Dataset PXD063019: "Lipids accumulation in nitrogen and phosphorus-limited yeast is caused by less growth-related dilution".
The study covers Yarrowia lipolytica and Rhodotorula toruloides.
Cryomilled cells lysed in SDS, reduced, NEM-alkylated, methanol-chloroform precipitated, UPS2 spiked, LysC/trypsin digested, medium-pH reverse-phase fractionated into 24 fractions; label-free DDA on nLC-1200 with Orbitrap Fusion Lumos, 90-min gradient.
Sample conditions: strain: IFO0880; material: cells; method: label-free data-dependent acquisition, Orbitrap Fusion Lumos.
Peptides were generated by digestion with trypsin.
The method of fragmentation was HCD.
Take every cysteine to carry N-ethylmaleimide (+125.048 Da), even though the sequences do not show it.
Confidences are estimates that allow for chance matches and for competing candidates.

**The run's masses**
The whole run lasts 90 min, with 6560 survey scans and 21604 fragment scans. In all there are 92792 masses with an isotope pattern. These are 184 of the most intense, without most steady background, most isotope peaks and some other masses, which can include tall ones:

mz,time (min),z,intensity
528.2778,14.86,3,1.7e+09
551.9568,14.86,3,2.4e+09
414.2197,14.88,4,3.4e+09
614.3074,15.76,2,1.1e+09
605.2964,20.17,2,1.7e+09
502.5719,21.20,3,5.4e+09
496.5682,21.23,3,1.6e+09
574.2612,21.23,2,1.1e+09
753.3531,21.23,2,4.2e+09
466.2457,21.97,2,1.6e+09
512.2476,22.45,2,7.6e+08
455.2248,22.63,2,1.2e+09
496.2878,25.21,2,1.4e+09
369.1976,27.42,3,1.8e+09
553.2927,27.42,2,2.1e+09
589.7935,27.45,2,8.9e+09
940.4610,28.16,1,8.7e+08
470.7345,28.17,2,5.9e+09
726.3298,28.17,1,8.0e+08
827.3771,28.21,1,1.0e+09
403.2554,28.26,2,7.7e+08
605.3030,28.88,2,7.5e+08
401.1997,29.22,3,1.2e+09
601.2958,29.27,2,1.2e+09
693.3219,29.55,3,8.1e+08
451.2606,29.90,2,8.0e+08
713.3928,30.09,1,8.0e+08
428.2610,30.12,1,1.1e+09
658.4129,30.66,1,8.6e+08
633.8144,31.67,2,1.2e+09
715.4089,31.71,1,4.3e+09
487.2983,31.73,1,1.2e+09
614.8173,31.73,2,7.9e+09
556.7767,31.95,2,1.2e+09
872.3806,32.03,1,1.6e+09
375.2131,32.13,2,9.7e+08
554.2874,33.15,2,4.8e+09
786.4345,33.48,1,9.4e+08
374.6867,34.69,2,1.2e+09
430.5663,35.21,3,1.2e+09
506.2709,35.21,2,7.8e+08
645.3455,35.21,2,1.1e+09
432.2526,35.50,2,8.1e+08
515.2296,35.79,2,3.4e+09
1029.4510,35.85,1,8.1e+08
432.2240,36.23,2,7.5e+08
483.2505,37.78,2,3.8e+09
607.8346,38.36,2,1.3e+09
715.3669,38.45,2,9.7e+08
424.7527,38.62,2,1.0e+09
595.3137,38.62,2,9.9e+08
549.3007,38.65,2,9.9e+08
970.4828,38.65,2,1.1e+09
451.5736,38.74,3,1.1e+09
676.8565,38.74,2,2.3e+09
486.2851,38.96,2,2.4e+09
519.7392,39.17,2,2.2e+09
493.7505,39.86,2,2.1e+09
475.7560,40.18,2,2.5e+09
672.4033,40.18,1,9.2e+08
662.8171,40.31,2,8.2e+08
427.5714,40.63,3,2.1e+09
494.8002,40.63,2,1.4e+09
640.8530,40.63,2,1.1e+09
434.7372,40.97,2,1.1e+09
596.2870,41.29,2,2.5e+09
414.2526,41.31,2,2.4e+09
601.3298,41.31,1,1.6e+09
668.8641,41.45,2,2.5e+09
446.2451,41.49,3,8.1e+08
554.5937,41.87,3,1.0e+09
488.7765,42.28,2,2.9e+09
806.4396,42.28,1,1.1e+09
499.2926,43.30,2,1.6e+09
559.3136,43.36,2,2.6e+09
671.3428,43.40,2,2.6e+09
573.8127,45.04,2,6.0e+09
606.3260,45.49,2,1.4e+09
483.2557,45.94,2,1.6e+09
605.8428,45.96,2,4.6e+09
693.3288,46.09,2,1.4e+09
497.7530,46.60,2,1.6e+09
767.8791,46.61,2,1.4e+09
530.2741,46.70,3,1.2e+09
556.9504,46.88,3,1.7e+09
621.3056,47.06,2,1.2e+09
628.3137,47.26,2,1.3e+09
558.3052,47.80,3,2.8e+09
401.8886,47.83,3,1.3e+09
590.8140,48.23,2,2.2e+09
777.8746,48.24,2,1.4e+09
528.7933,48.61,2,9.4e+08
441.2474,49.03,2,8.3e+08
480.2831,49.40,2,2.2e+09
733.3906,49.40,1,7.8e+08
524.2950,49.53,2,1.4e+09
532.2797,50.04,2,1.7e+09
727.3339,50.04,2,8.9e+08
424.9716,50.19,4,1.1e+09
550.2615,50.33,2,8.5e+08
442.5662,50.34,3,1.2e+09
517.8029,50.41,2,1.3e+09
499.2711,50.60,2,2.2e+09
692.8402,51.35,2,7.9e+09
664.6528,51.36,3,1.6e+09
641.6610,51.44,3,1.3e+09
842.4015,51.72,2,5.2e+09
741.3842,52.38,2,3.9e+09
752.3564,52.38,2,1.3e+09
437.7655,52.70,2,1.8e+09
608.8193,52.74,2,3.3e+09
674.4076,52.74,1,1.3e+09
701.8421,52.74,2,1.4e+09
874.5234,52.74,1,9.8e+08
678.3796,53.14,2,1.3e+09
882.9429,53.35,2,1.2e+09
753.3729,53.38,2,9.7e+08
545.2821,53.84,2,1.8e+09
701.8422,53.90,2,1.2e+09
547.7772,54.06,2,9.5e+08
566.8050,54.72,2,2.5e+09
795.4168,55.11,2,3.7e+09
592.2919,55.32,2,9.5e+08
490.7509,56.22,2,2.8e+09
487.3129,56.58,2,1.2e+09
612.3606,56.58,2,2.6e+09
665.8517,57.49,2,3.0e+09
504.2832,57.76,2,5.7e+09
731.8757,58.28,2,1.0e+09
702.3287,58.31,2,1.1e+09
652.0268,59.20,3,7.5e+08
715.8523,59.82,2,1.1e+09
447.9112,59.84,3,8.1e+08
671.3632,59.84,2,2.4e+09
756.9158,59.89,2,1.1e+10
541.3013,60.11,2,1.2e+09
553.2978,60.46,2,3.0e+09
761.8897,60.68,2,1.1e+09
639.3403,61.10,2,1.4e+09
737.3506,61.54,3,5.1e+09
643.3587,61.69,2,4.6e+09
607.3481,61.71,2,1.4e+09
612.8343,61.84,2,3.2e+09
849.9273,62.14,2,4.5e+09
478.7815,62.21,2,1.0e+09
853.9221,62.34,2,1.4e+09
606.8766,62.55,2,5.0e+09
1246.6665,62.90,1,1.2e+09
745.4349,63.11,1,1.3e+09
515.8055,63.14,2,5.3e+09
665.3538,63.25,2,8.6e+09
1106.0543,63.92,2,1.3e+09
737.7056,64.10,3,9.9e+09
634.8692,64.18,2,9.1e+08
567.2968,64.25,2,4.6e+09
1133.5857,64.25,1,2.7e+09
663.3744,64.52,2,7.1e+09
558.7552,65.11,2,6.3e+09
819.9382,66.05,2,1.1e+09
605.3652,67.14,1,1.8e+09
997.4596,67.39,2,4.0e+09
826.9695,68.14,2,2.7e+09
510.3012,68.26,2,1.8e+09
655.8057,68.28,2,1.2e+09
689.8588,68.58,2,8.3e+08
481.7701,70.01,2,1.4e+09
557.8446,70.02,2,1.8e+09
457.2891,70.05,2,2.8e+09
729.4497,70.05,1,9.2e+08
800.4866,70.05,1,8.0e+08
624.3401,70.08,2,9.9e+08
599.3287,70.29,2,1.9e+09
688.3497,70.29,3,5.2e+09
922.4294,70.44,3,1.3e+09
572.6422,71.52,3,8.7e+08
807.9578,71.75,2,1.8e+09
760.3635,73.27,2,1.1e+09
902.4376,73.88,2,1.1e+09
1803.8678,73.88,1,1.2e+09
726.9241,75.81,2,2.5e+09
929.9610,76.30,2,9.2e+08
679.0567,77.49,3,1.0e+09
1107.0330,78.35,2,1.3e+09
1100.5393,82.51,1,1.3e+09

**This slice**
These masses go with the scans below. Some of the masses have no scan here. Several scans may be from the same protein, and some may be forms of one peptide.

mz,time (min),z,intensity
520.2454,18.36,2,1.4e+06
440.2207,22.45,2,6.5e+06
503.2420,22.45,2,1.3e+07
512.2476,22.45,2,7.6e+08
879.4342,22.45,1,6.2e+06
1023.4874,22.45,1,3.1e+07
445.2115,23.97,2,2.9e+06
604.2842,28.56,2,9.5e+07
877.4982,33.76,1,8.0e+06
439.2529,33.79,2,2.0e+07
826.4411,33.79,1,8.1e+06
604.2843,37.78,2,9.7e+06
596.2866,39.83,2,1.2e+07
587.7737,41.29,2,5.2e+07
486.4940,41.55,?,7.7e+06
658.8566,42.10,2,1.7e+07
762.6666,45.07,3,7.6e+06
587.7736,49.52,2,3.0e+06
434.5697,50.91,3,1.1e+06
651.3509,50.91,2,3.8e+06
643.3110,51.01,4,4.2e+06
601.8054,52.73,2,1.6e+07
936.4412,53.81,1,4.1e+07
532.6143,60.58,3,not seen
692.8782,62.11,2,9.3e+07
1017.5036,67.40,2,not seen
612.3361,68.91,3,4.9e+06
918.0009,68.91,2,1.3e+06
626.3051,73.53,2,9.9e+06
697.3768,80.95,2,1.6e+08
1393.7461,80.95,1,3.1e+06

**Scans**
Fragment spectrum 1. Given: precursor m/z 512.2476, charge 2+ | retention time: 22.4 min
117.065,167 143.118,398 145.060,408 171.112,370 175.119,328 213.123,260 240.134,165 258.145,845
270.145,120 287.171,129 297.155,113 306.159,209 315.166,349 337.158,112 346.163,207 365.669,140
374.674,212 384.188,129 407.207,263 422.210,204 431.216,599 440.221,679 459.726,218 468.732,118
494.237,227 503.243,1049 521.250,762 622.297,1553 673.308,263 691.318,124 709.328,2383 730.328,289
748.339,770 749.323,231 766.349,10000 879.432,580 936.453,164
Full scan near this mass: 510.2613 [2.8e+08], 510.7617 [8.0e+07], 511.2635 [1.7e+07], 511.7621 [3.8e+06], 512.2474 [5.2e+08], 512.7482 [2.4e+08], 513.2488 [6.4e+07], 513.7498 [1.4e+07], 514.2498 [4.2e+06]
Ions assigned: y7 766.35, y6 709.33, y5 622.30, b6 503.24, b3 258.15, y7-H2O 748.34, y4 521.25, y8++ 440.22, y8-H2O++ 431.22, y8 879.43, b2 145.06, internal-GL-CO 143.12, internal-GL 171.11, b4 315.17, y1 175.12, y3 407.21, y7-NH3 749.32, y9-H2O++ 459.73, y7-H2O++ 374.67, y2 306.16, y6-H2O++ 346.16, a2 117.07, b3-H2O 240.13, y9 936.45, b5-H2O 384.19, a4 287.17, y6-H2O 691.32, y9++ 468.73, b4-H2O 297.16
Sequences that fit:
  SGLGSTNTMR | 0.99

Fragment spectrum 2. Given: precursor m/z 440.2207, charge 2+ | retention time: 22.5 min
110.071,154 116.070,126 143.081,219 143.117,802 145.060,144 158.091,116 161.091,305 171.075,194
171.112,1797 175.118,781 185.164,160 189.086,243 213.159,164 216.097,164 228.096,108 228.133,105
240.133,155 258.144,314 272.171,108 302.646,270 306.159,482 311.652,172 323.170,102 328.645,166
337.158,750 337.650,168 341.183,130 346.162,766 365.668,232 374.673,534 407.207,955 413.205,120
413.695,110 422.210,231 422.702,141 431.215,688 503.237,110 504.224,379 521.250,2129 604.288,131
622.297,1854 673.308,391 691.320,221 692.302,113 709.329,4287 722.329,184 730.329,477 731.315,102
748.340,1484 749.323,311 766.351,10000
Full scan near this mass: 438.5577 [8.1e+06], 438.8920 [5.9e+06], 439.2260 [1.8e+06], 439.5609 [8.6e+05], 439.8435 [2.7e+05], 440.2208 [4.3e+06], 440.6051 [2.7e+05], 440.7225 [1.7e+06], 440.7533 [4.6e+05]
Relative to scan 1, this peptide measures about 144.05 Da lighter. The two peak together, so the shorter may have broken off the longer in the ion source. Shared peaks include scan 1's y1, y2, y3, y4, y5, y6 and y7. Shifted by that mass: scan 1's b4 to 171.11 (b2 here).
Ions assigned: y7 766.35, y6 709.33, y4 521.25, y5 622.30, b2 171.11, y7-H2O 748.34, y3 407.21, a2 143.12, y1 175.12, y6-H2O++ 346.16, precursor-H2O++ 431.22, y7-H2O++ 374.67, y2 306.16, y4-NH3 504.22, b3 258.14, y7-NH3 749.32, internal-ST-CO 161.09, y5-H2O++ 302.65, internal-ST 189.09, y6-H2O 691.32, internal-ST-H2O 171.08, y5++ 311.65, internal-TN 216.10, b3-H2O 240.13, internal-GS 145.06, y5-H2O 604.29, b4-H2O 341.18, y1-NH3 158.09, y6-NH3 692.30, y4-H2O 503.24
Sequences that fit:
  LGSTNTMR | 0.99

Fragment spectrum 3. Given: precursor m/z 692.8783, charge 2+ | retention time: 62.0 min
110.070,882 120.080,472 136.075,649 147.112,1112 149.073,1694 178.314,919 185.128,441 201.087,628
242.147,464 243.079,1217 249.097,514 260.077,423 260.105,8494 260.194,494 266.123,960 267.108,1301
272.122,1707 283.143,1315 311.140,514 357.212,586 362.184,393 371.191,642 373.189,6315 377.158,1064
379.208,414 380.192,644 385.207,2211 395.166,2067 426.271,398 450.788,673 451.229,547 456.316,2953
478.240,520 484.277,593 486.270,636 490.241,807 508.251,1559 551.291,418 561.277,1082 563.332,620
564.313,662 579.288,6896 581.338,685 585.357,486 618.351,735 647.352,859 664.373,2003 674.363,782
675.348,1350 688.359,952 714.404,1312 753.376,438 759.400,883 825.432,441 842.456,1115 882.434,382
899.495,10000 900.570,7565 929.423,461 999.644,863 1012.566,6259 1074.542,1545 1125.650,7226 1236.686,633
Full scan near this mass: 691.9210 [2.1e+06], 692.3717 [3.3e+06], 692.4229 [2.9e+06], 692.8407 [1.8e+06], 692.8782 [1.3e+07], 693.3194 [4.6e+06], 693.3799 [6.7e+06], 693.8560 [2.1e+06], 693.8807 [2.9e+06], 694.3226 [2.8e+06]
Ions assigned: y8 899.50, b2 260.11, y10 1125.65, b3 373.19, y9 1012.57, y4 456.32, y6 714.40, b2-NH3 243.08, y7 842.46, y1 147.11, y11-H2O++ 618.35, b4 486.27, y11-NH3 1236.69, y10++ 563.33, y2 260.19, y5 585.36, internal-QL 242.15, b8 929.42, y7-NH3 825.43
Sequences that fit:
  MQLLGQEEPVIK | 0.99

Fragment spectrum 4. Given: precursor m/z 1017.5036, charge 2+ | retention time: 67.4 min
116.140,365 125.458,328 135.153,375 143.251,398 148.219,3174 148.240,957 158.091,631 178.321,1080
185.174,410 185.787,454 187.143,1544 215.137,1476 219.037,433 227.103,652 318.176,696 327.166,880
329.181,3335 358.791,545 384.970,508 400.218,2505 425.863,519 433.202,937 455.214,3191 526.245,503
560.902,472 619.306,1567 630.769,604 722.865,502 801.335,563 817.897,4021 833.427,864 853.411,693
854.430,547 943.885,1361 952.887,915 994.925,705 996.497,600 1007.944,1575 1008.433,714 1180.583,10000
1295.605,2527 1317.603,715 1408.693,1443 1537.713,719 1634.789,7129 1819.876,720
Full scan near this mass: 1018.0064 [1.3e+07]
Ions assigned: y11 1180.58, y15 1634.79, y15++ 817.90, b3 329.18, internal-PELD 455.21, y12 1295.61, b4 400.22, y6 619.31, a2 187.14, b2 215.14, y13 1408.69, y4 433.20, y8 833.43, y17 1819.88, y14 1537.71, y3 318.18, y16++ 853.41, internal-PE 227.10, y9 996.50, b8 854.43
Sequences that fit:
  TINAPELDPSYTLSVDGNK | 0.99

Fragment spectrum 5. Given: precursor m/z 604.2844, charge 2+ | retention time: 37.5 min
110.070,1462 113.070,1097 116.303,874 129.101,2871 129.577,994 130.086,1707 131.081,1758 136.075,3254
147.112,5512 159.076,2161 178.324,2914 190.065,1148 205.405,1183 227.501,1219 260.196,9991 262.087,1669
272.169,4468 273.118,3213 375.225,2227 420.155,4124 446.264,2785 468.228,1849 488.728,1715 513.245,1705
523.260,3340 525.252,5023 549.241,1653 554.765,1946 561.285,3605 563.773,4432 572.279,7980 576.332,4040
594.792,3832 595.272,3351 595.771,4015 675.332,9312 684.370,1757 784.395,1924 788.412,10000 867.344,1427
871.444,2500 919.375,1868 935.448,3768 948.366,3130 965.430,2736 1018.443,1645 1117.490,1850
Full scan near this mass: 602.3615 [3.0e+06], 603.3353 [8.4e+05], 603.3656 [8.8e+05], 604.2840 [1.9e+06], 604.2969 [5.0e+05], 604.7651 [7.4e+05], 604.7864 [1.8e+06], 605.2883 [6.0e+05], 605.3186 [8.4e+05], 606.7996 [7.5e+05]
Ions assigned: y7 788.41, y2 260.20, y6 675.33, y1 147.11, y9++ 525.25, b4 420.16, precursor-NH3++ 595.77, y8 935.45, y5 561.29, precursor-H2O++ 595.27, b3 273.12, b9 948.37, y1-H2O 129.10, y4 446.26, y8-CH4SO 871.44, y3 375.23, b2 159.08, y8++ 468.23, a2 131.08, y1-NH3 130.09, internal-NM[+15.9949] 262.09
Sequences that fit:
  TGNM[+15.9949]LNDADIK | 0.99

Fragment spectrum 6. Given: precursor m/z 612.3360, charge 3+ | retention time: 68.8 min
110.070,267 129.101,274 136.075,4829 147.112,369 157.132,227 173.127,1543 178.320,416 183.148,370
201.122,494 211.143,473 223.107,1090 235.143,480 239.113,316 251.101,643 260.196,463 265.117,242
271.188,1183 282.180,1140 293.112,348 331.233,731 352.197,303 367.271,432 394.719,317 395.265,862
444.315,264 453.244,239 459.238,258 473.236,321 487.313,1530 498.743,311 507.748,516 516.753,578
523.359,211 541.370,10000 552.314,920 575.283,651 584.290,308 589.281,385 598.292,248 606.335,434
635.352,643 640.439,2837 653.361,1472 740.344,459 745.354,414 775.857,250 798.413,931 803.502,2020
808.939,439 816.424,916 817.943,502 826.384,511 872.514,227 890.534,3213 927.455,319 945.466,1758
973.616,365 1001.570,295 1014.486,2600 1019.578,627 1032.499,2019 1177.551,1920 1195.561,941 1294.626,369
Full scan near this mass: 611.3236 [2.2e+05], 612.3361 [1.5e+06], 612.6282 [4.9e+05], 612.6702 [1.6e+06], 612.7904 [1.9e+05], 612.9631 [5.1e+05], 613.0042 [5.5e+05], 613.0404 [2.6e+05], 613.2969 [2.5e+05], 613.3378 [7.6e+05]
Ions assigned: y5 541.37, Y immonium 136.08, y8 890.53, y6 640.44, b9-H2O 1014.49, y7 803.50, b9 1032.50, b10-H2O 1177.55, b8 945.47, a2 173.13, b6 653.36, y5++ 271.19, internal-PLA 282.18, internal-SY-CO 223.11, b10 1195.56, b7-H2O 798.41, b5 552.31, b7 816.42, internal-PLAL 395.27, y3 331.23, internal-SY 251.10, b6-H2O 635.35, y9 1019.58, b9++ 516.75, b9-H2O++ 507.75, y14++ 817.94, b2 201.12, internal-PL 211.14, y2 260.20, y14-H2O++ 808.94, precursor-H2O+++ 606.34, b10-H2O++ 589.28, internal-PL-CO 183.15, b11 1294.63, y1 147.11, internal-YE 293.11, b8++ 473.24, b8-H2O 927.46, internal-TH 239.11, internal-THL 352.20, y9-H2O 1001.57, y1-H2O 129.10, H immonium 110.07, y4 444.32, internal-TY 265.12, internal-THLT 453.24
Sequences that fit:
  TVTHLTYESYVPLALK | 0.99

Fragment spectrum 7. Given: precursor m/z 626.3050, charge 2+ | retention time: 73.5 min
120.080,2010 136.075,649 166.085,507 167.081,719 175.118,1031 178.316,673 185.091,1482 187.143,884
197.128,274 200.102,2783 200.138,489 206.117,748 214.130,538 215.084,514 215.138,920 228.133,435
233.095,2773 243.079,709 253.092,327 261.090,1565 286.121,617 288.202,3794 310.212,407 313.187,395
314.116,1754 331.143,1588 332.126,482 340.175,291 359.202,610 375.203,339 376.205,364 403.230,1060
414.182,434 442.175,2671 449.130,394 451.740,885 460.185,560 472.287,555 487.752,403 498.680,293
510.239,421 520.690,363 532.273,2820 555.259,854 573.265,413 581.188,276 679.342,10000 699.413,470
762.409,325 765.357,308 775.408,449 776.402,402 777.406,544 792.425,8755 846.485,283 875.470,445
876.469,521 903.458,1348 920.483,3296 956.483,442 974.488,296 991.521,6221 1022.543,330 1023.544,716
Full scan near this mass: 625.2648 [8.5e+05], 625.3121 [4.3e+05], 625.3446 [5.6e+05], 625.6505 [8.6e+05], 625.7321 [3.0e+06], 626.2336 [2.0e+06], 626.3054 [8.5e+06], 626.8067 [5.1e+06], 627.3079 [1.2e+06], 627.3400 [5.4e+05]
Ions assigned: y5 679.34, y6 792.43, y8 991.52, y2 288.20, y7 920.48, y4 532.27, internal-AQ 200.10, a2 233.10, b4-H2O 442.18, F immonium 120.08, b3-H2O 314.12, internal-MAQ 331.14, b2 261.09, y7-NH3 903.46, y3 403.23, y1 175.12, y7-H2O++ 451.74, b5-H2O 555.26, b2-H2O 243.08, b4 460.19, b3 332.13, b5 573.27, y8-NH3++ 487.75, internal-AQL 313.19, y8-NH3 974.49, y5++ 340.18
Sequences that fit:
  EMAQLFEDLR | 0.99

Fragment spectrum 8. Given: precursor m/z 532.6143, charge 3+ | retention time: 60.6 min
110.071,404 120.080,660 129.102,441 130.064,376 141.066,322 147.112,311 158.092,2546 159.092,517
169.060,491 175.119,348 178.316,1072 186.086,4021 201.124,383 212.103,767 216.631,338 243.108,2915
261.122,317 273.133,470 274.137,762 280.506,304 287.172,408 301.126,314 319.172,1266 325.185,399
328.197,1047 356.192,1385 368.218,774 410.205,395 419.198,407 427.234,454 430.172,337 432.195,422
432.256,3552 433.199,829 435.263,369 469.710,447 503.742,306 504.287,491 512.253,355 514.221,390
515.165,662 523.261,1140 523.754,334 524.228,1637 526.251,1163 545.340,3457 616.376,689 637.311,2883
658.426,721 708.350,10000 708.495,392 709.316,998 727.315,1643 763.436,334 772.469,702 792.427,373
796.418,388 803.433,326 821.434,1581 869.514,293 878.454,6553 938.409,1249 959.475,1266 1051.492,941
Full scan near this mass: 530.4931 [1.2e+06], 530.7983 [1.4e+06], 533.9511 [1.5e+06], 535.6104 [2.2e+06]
Ions assigned: y4 432.26, y5 545.34, y1-NH3 158.09, b6 727.32, y3 319.17, b8 938.41, b9++ 526.25, b9 1051.49, y6 658.43, y7 772.47, W immonium 159.09, b8++ 469.71, H immonium 110.07, internal-PNI 325.19, y8++ 435.26, y1 175.12, y4++ 216.63, y8 869.51
Sequences that fit:
  TNHSTWPNIIIGSR | 0.99

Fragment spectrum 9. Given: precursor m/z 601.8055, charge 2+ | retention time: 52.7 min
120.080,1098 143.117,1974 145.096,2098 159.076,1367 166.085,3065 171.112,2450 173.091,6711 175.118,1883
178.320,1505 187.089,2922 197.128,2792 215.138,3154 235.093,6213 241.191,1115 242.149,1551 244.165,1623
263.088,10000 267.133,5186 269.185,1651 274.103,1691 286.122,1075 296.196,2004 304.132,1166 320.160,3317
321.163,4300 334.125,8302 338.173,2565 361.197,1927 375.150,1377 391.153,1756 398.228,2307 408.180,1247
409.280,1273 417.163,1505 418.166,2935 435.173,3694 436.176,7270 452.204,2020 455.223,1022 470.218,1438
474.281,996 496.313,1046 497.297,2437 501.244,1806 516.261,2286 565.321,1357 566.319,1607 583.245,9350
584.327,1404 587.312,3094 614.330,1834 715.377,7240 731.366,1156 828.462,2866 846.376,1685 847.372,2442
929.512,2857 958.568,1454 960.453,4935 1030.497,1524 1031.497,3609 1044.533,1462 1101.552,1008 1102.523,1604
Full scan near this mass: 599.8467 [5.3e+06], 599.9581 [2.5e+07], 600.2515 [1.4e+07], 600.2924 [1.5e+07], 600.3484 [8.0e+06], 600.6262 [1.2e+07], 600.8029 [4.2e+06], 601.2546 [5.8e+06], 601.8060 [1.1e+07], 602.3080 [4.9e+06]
Ions assigned: y5 715.38, y6 828.46, y7 929.51, y1 175.12, y4 614.33, y3 501.24, b3 274.10, y8 1044.53, b5-H2O 470.22, b4 375.15, b2 159.08, y9 1101.55
Sequences that fit:
  TGDTLTLYYR | 0.99

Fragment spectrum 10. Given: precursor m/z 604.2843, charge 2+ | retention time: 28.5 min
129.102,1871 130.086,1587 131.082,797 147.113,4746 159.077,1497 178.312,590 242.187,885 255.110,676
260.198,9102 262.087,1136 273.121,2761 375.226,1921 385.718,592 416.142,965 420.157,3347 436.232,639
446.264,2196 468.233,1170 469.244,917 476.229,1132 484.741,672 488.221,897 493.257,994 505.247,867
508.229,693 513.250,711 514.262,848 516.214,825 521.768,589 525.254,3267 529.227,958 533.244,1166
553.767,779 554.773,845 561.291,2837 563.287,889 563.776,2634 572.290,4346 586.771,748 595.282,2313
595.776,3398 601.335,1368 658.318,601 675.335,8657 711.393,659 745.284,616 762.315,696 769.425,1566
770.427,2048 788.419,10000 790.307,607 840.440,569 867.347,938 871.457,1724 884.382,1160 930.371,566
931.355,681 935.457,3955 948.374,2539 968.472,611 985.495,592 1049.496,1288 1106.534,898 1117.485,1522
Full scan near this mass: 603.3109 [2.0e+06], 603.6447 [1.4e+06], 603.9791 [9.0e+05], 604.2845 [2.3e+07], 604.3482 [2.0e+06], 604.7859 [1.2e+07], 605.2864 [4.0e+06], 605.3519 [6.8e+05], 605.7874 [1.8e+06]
Same precursor as scan 5, but 9 min earlier. Shared peaks include scan 5's y3, y4, y5, y6, y7, y8, y8++ and y9++.
Ions assigned: y7 788.42, y2 260.20, y6 675.34, y1 147.11, precursor-CH4SO++ 572.29, y8 935.46, precursor-NH3++ 595.78, b4 420.16, y9++ 525.25, y5 561.29, b3 273.12, b9 948.37, precursor-H2O++ 595.28, y4 446.26, y3 375.23, y1-H2O 129.10, y8-CH4SO 871.46, y1-NH3 130.09, b2 159.08, y9 1049.50, y8++ 468.23, b5 533.24, b9-CH4SO 884.38, internal-NM[+15.9949] 262.09, y9-CH4SO++ 493.26, internal-NDAD 416.14, b5-CH4SO 469.24, y10 1106.53, y2-H2O 242.19, a5 505.25, b5-NH3 516.21, a2 131.08, y10++ 553.77, b7 762.32, b9-NH3 931.36, b3-H2O 255.11, y8-CH4SO++ 436.23, b7-NH3 745.28, y6-NH3 658.32, y9-CH4SO 985.50, y10-CH4SO++ 521.77, b9-H2O 930.37
Sequences that fit:
  TGNM[+15.9949]LNDADIK | 0.99
Looks chimeric with: KGGAAEPVEEAPAPASAAGK (3+), giving b6 514.26, y7 601.34, y9 769.43, b10 968.47

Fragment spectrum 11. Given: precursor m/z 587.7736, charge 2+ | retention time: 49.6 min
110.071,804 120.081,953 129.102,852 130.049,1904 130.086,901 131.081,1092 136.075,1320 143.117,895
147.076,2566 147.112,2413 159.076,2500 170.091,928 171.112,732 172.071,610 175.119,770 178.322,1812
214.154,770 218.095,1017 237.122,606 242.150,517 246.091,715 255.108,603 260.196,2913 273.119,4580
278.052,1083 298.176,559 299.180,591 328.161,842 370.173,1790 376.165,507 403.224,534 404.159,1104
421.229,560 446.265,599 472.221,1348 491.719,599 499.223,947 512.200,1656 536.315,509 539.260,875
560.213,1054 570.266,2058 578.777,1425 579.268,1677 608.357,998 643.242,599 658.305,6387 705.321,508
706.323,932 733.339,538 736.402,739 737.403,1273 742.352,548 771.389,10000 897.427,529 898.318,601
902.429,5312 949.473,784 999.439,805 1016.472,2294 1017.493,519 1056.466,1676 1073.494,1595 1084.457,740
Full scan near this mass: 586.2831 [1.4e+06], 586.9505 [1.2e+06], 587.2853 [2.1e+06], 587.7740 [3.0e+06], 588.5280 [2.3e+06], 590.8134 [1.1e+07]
Relative to scan 10, the neutral mass is about 33.02 Da lighter. Shared peaks include that scan's b2, b3, y1, y2 and y4. Shifted by that mass: that scan's y8 to 902.43, y9 to 1016.47, y10 to 1073.49.
Ions assigned: y7 771.39, y6 658.31, y8 902.43, b3 273.12, y2 260.20, b2 159.08, y1 147.11, y9 1016.47, y10-NH3 1056.47, y10 1073.49, b4 404.16, a2 131.08, internal-NM-CO 218.10, y1-NH3 130.09, y1-H2O 129.10, y9-NH3 999.44, internal-NM 246.09, internal-GN 172.07, b3-H2O 255.11, b9-NH3 898.32, y4 446.27, a4 376.17
Sequences that fit:
  TGNMLN[-17.0265]DADIK | 0.75

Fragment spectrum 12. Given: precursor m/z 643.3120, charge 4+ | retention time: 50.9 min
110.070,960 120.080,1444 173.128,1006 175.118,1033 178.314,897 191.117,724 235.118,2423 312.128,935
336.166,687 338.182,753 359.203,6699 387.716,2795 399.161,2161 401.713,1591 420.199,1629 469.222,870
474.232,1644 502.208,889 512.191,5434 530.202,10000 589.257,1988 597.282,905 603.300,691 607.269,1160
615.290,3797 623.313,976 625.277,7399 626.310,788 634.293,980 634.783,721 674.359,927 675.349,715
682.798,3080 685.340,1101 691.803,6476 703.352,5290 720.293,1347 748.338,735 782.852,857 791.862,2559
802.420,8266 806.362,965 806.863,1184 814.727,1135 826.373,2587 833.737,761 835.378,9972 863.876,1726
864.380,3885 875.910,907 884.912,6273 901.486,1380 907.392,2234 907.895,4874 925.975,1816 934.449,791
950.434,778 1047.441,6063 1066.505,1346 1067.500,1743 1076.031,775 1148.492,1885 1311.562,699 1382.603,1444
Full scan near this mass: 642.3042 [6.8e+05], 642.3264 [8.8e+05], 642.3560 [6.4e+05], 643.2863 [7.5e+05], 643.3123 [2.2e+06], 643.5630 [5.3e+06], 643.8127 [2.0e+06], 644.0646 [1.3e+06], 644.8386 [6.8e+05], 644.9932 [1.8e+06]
Ions assigned: y15++ 835.38, b9 802.42, y3 359.20, y12++ 691.80, y16++ 884.91, y9 1047.44, b8 703.35, y12-H2O++ 682.80, y15-H2O++ 826.37, y14++ 791.86, internal-HP 235.12, y5 589.26, y10 1148.49, b19++ 925.98, y20-NH3++ 1067.50, y4 474.23, b5 420.20, b9++ 401.71, y12 1382.60, b10 901.49, y6 720.29, y23+++ 814.73, y19+++ 685.34, y1 175.12, H immonium 110.07, y16-H2O++ 875.91, y14-H2O++ 782.85, y17++ 934.45, y20++ 1076.03, y24+++ 833.74, y13++ 748.34, internal-PHT 336.17
Sequences that fit:
  AGPGHPSVVVSSLPHTPTEMDDPSR | 0.99

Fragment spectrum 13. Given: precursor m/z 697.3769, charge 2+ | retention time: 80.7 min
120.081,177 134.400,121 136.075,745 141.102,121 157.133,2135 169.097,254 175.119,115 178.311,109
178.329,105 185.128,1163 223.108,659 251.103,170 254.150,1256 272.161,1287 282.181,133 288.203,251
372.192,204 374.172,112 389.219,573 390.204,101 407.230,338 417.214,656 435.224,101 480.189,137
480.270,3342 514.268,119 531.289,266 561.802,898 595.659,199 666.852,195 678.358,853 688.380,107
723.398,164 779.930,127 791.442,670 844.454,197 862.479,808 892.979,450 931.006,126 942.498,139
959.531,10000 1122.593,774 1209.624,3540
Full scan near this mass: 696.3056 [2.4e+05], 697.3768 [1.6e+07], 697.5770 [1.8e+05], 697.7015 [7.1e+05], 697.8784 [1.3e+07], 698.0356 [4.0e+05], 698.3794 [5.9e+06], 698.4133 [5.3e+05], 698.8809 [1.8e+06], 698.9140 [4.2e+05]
Ions assigned: y8 959.53, y10 1209.62, y8++ 480.27, a2 157.13, b3 272.16, b3-H2O 254.15, b2 185.13, y9++ 561.80, y5 678.36, y7 862.48, y9 1122.59, Y immonium 136.08, y6 791.44, internal-SY-CO 223.11, b4-H2O 417.21, a4 407.23, y4 531.29, internal-PA 169.10, y2 288.20, F immonium 120.08, internal-SY 251.10, y8-NH3 942.50, internal-PAL 282.18, internal-PA-CO 141.10, b5-H2O 514.27, y1 175.12, b4 435.22
Sequences that fit:
  AISYPALFNELR | 0.99

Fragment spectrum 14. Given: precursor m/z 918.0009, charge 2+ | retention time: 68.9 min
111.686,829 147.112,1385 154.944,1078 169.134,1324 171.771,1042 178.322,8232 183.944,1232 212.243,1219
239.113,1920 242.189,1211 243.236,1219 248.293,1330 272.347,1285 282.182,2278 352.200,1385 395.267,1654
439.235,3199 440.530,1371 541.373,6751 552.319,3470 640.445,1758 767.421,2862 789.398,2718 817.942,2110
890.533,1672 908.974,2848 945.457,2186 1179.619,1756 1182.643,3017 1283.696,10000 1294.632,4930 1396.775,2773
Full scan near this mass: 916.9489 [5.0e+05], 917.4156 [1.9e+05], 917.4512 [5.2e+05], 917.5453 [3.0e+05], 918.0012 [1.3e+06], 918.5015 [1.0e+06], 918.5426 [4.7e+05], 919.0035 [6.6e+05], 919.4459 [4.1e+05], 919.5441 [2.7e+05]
Same neutral mass as scan 6, at another charge and at about the same time. Shared peaks include that scan's b5, b8, b11, y1, y5, y6, y8 and y14++.
Ions assigned: y11 1283.70, y5 541.37, b11 1294.63, b5 552.32, b4 439.24, y10 1182.64, y13++ 767.42, y12 1396.78, internal-PLA 282.18, b8 945.46, y14++ 817.94, internal-TH 239.11, y6 640.45, y8 890.53, internal-PLAL 395.27, y1 147.11, internal-THL 352.20, y2-H2O 242.19
Sequences that fit:
  TVTHLTYESYVPLALK | 0.99

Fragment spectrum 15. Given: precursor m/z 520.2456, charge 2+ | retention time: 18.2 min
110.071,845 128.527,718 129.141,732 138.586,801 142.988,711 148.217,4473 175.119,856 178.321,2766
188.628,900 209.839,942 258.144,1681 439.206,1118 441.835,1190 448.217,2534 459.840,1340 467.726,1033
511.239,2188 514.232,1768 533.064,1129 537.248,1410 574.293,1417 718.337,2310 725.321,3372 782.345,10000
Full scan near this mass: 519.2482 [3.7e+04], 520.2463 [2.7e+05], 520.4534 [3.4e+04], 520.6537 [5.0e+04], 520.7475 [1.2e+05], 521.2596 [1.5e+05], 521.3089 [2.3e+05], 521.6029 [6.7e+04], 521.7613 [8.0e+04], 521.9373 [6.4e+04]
Against scan 1, the neutral mass is about 16.00 Da heavier. Recurring here: that scan's b3 and y1. Shifted by that mass, divided by the ion's charge: scan 1's y4 to 537.25, y6 to 725.32, y7 to 782.35, y8++ to 448.22.
Ions assigned: y7 782.35, y6 725.32, y8++ 448.22, b8 718.34, precursor-H2O++ 511.24, b3 258.14, y5-CH4SO 574.29, y4 537.25, y8-H2O++ 439.21, y9-H2O++ 467.73, y1 175.12
Sequences that fit:
  SGLGSTNTM[+15.9949]R | 0.99

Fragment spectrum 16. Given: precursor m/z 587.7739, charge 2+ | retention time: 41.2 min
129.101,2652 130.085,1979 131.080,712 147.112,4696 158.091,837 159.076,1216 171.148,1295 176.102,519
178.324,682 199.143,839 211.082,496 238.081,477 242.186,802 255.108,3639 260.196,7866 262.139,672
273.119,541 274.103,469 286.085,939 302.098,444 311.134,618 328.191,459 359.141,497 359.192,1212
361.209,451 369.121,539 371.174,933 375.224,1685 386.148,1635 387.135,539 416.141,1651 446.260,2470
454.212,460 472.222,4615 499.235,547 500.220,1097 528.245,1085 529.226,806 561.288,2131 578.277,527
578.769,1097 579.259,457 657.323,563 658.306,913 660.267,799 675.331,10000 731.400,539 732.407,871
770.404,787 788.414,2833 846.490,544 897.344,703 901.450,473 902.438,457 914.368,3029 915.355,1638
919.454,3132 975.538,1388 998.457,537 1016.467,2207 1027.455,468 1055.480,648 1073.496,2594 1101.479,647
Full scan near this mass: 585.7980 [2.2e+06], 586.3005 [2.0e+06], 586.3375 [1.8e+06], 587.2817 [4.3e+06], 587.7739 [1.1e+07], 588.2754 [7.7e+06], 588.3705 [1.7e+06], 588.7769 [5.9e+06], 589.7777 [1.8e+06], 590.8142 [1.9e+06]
Relative to scan 10, this peptide measures about 33.02 Da lighter. Recurring here: scan 10's b2, y1, y2, y3, y4, y5, y6 and y7. Moved by the same mass: that scan's b4 to 387.14, b5 to 500.22, b9 to 915.36, y9 to 1016.47, y10 to 1073.50.
Ions assigned: y6 675.33, y2 260.20, y1 147.11, a5 472.22, y8 919.45, y7 788.41, y1-H2O 129.10, y10 1073.50, y4 446.26, y9 1016.47, y5 561.29, y1-NH3 130.09, y3 375.22, internal-NDAD 416.14, b9 915.36, b2 159.08, b5 500.22, precursor-H2O++ 578.77, y10-H2O++ 528.25, internal-GN[-17.0265]M 286.09, y6-NH3 658.31, y2-H2O 242.19, y7-H2O 770.40, a2 131.08, b9-H2O 897.34, y10-H2O 1055.48, y6-H2O 657.32, b4-H2O 369.12, b4 387.14, y9-H2O 998.46, a4 359.14, b3-H2O 238.08, y8-H2O 901.45, precursor-NH3++ 579.26, y8-NH3 902.44, internal-DAD 302.10
Sequences that fit:
  TGN[-17.0265]MLNDADIK | 0.70

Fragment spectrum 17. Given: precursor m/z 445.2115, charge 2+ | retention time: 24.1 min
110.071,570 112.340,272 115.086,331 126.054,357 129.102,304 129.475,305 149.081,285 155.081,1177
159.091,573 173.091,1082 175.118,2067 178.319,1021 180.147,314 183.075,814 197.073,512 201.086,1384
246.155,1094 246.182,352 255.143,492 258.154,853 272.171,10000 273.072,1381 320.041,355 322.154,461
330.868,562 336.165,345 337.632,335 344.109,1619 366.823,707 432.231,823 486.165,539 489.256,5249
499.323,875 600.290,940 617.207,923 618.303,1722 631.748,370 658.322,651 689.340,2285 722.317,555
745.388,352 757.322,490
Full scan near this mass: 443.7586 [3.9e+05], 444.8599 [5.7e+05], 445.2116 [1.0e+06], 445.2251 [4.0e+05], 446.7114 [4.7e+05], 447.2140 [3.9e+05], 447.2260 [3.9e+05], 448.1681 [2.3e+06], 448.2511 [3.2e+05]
Ions assigned: y4 489.26, y6 689.34, y1 175.12, y5 618.30, b2 201.09, y2 246.16, a2 173.09, y5-H2O 600.29, y3 432.23, b2-H2O 183.08, W immonium 159.09, y6-H2O++ 336.17
Sequences that fit:
  EAAEGWAR | 0.98

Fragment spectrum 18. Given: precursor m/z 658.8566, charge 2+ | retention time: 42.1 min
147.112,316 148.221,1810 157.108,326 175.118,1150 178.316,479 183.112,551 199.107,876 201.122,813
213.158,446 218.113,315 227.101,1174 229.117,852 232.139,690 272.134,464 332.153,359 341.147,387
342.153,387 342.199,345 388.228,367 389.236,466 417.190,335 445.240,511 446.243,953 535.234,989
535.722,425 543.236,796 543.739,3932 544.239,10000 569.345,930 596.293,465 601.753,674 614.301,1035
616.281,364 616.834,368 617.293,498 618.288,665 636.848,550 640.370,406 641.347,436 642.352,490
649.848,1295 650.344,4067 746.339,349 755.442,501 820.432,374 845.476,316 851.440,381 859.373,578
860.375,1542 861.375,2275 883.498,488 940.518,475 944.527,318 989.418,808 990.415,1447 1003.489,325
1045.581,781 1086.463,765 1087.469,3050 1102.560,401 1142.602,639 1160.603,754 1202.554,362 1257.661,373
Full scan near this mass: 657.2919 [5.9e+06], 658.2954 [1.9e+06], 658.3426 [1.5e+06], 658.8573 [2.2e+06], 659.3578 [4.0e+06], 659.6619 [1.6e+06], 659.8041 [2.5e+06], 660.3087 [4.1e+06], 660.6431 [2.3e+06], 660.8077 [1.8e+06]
Ions assigned: precursor-NH3++ 650.34, precursor-H2O++ 649.85, y1 175.12, y9 1045.58, y10 1160.60, b10 1142.60, b7 755.44, b6 642.35, b8 883.50, b9 940.52, b2 272.13, y3-NH3 417.19, y1-H2O 157.11, y8 944.53
Sequences that fit:
  RDTVVAIQGW[+15.9949]R | 0.75

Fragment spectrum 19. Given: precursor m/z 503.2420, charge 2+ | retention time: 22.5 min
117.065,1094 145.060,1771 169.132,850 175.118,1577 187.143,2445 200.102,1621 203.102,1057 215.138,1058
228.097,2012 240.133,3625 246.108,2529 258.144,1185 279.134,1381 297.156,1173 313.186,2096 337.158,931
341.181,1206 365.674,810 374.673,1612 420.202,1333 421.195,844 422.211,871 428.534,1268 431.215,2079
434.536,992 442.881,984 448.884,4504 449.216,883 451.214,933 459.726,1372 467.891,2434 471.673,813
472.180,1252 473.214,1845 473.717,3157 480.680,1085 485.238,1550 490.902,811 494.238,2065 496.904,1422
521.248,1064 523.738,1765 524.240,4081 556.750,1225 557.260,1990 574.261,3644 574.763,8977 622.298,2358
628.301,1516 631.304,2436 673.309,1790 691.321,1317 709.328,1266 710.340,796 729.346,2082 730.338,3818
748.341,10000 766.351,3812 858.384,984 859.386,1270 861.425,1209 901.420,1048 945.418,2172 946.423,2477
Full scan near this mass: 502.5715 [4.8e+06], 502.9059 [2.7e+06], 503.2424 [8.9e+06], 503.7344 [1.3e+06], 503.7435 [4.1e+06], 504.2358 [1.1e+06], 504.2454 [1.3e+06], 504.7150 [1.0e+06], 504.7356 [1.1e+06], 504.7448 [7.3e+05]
Relative to scan 1, the neutral mass is about 18.01 Da lighter. Shared peaks include that scan's b2, b3, y1, y4 and y5. Shifted by that mass, divided by the ion's charge: that scan's b6 to 485.24, y6 to 691.32, y7 to 748.34, y8 to 861.43, y8++ to 431.22.
Ions assigned: y7 748.34, y7-H2O 730.34, b3-H2O 240.13, y5 622.30, y8++ 431.22, precursor-H2O++ 494.24, internal-GS[-18.0106]T 228.10, y6-H2O 673.31, b2 145.06, y7++ 374.67, y1 175.12, b6 485.24, y9++ 459.73, y6 691.32, y8 861.43, internal-LGS[-18.0106]T 341.18, b3 258.14, b4-H2O 297.16, a2 117.07, y4 521.25, y9-NH3 901.42, y9-NH3++ 451.21, y6-H2O++ 337.16, y8-H2O++ 422.21, y7-H2O++ 365.67
Sequences that fit:
  SGLGS[-18.0106]TNTMR | 0.75

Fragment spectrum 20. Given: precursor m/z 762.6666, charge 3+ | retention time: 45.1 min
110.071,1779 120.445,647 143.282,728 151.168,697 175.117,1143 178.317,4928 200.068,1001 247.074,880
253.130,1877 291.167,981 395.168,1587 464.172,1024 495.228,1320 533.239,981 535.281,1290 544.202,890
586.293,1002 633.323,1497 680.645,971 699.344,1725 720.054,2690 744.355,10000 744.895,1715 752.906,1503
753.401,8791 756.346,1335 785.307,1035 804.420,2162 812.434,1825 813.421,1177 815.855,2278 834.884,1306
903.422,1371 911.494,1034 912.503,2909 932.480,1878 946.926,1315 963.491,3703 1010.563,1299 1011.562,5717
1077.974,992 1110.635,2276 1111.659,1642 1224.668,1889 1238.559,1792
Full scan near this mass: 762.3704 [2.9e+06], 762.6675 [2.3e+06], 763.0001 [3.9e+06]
Ions assigned: y7 804.42, y8 932.48, H immonium 110.07, y15++ 903.42, y16++ 946.93, y14++ 834.88, y9++ 535.28, y1 175.12, b13++ 785.31, y18++ 1077.97, y17+++ 680.65, b2 247.07
Sequences that fit:
  MN[+0.9840]FSHGSYEYHQSVIDNTR | 0.99

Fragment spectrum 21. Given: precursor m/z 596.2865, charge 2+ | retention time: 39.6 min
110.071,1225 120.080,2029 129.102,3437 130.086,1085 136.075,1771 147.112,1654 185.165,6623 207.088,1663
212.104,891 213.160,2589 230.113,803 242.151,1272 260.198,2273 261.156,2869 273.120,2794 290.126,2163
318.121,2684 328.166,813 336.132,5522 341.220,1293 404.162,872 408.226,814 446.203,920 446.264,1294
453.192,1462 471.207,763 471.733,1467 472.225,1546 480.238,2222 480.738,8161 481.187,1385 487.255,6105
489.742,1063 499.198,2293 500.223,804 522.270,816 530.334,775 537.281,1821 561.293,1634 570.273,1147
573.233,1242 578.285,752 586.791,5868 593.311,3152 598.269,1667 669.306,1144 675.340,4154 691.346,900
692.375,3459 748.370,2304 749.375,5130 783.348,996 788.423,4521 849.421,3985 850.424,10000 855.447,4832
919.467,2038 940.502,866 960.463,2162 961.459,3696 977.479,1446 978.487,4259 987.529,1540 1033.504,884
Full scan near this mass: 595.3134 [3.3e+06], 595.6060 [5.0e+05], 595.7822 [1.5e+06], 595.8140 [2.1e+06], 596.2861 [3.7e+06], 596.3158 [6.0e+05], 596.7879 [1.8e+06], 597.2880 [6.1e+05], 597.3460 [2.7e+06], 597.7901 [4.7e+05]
Compared with scan 10, this peptide measures about 16.00 Da lighter. Recurring here: scan 10's b3, y1, y2, y4, y5, y6 and y7. Shifted by that mass: scan 10's b4 to 404.16, y8 to 919.47, y9 to 1033.50.
Ions assigned: y7 788.42, y6 675.34, y1-H2O 129.10, b3 273.12, y2 260.20, y8 919.47, y1 147.11, y5 561.29, y4 446.26, y1-NH3 130.09, y9 1033.50, b4 404.16, b5-NH3 500.22
Sequences that fit:
  TGNMLNDADIK | 0.99
Looks chimeric with: VLQTGGFPEGGK (2+), giving b2 213.16, y3 261.16, b3 341.22, y5 487.26, y7 691.35, y8 748.37, y9 849.42, y10 977.48

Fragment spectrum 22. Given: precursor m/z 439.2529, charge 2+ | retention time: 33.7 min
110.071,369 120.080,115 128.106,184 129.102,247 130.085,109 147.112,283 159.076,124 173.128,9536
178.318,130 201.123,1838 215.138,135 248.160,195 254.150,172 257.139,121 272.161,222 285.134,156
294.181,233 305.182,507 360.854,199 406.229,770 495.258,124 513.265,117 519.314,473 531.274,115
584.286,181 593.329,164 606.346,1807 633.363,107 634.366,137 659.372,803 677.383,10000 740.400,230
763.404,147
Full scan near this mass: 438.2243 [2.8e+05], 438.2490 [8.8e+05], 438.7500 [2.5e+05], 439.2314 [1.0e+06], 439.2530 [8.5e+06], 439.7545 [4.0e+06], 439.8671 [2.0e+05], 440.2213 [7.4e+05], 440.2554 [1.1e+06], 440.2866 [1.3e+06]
Ions assigned: y7 677.38, a2 173.13, b2 201.12, y6 606.35, y7-H2O 659.37, y4 406.23, y3 305.18, y5 519.31, y1 147.11, y1-H2O 129.10, b3 272.16, y2 248.16, b3-H2O 254.15, internal-LT 215.14, internal-AS 159.08, y1-NH3 130.09
Sequences that fit:
  SIASLTGTK | 0.99

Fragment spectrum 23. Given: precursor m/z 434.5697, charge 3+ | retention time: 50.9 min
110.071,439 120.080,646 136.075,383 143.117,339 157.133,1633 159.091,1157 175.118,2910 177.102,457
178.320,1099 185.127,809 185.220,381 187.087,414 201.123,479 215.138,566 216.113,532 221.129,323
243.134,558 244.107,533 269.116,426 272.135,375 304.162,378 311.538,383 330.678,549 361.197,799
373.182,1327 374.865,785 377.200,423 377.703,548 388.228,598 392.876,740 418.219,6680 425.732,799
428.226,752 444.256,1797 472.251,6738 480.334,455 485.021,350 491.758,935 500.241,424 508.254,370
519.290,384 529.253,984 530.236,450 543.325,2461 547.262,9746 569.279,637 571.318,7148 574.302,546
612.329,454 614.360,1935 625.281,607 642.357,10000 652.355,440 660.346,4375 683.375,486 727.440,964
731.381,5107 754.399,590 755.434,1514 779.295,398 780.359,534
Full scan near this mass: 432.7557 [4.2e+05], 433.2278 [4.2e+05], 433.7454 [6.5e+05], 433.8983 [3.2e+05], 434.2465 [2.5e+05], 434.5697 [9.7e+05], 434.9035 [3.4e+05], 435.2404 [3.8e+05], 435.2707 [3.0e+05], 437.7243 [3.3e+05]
Ions assigned: b6 642.36, y4 547.26, b5 571.32, b4 472.25, y3 418.22, y6 731.38, y5 660.35, y1 175.12, a5 543.33, a6 614.36, a4 444.26, internal-AI-CO 157.13, b7 755.43, b3 373.18, W immonium 159.09, y4-H2O 529.25, a7 727.44, internal-AI 185.13, y2 361.20, internal-IQ[+0.9840]-CO 215.14, internal-IQ[+0.9840] 243.13, y5++ 330.68, internal-GW 244.11, internal-GW-CO 216.11, internal-TV 201.12, y4-NH3 530.24, b2 272.14
Sequences that fit:
  RDTVVAIQ[+0.9840]GWR | 0.99

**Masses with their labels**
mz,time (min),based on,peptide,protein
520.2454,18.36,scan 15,SGLGSTNTM[+15.9949]R,Pyruvate kinase (A0A0K3CAL1)
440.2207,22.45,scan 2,LGSTNTMR,Pyruvate kinase (A0A0K3CAL1)
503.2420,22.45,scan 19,SGLGS[-18.0106]TNTMR (uncertain),"Pyruvate kinase (A0A0K3CAL1), if the peptide is right"
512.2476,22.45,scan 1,SGLGSTNTMR,Pyruvate kinase (A0A0K3CAL1)
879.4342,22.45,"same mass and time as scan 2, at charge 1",LGSTNTMR,Pyruvate kinase (A0A0K3CAL1)
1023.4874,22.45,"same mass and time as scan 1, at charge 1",SGLGSTNTMR,Pyruvate kinase (A0A0K3CAL1)
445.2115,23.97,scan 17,EAAEGWAR,BY PROTMAP: gi|472583651|gb|EMS21275.1| glutaredoxin domain containing protein [Rhodosporidium toruloides NP11] gi|647403306|emb|CDR49448.1| RHTO0S26e01992g1_1 [Rhodosporidium toruloides] (A0A0K3CDE9)
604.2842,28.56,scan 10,TGNM[+15.9949]LNDADIK,Pyruvate kinase (A0A0K3CAL1)
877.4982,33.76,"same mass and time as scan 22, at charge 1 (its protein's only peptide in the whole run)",SIASLTGTK,Prohibitin (A0A2T0A100) (rests on one peptide)
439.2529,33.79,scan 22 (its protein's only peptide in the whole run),SIASLTGTK,Prohibitin (A0A2T0A100) (rests on one peptide)
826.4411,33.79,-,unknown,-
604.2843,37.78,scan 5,TGNM[+15.9949]LNDADIK,Pyruvate kinase (A0A0K3CAL1)
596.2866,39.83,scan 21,TGNMLNDADIK,Pyruvate kinase (A0A0K3CAL1)
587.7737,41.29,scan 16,TGN[-17.0265]MLNDADIK (uncertain),"Pyruvate kinase (A0A0K3CAL1), if the peptide is right"
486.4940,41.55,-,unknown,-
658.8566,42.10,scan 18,RDTVVAIQGW[+15.9949]R (uncertain),"Pyruvate kinase (A0A0K3CAL1), if the peptide is right"
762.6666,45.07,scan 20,MN[+0.9840]FSHGSYEYHQSVIDNTR,Pyruvate kinase (A0A0K3CAL1)
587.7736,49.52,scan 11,TGNMLN[-17.0265]DADIK (uncertain),"Pyruvate kinase (A0A0K3CAL1), if the peptide is right"
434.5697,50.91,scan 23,RDTVVAIQ[+0.9840]GWR,Pyruvate kinase (A0A0K3CAL1)
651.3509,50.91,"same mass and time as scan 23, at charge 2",RDTVVAIQ[+0.9840]GWR,Pyruvate kinase (A0A0K3CAL1)
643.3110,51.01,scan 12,AGPGHPSVVVSSLPHTPTEMDDPSR,BHLH domain-containing protein (A0A0K3CI37)
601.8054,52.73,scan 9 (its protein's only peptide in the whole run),TGDTLTLYYR,RHTO0S07e04170g1_1 (A0A061AZ07) (rests on one peptide)
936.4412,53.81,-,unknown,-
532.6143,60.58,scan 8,TNHSTWPNIIIGSR,BY PROTMAP: gi|472583651|gb|EMS21275.1| glutaredoxin domain containing protein [Rhodosporidium toruloides NP11] gi|647403306|emb|CDR49448.1| RHTO0S26e01992g1_1 [Rhodosporidium toruloides] (A0A0K3CDE9)
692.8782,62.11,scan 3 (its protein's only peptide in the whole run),MQLLGQEEPVIK,SWR1-complex protein 4 (A0A0K3CK87) (rests on one peptide)
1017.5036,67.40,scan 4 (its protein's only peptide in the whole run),TINAPELDPSYTLSVDGNK,RHTO0S03e07624g1_1 (A0A061AL15) (rests on one peptide)
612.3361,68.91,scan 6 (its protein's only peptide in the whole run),TVTHLTYESYVPLALK,Uncharacterized protein (A0A2T0AH48) (rests on one peptide)
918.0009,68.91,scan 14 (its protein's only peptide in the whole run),TVTHLTYESYVPLALK,Uncharacterized protein (A0A2T0AH48) (rests on one peptide)
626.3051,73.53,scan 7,EMAQLFEDLR,BHLH domain-containing protein (A0A0K3CI37)
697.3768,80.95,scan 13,AISYPALFNELR,Pyruvate kinase (A0A0K3CAL1)
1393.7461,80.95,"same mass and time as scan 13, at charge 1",AISYPALFNELR,Pyruvate kinase (A0A0K3CAL1)

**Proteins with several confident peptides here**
- Scans 1, 2, 5, 10, 13, 15, 20, 21 and 23: 6 peptides of Pyruvate kinase (FGENESH: predicted gene_3.225, A0A0K3CAL1). These scans cover residues 64-82, 106-116, 371-382 and 492-512 of its 529 residues. Scans 11, 16, 18 and 19 may belong here too.
- Scans 7 and 12: 2 peptides of BHLH domain-containing protein (FGENESH: predicted gene_5.282, A0A0K3CI37). These scans cover residues 419-443 and 525-534 of its 740 residues.
- Scans 8 and 17: 2 peptides of BY PROTMAP: gi|472583651|gb|EMS21275.1| glutaredoxin domain containing protein [Rhodosporidium toruloides NP11] gi|647403306|emb|CDR49448.1| RHTO0S26e01992g1_1 [Rhodosporidium toruloides] (FGENESH: predicted gene_4.207, A0A0K3CDE9). These scans cover residues 287-294 and 371-384 of its 415 residues.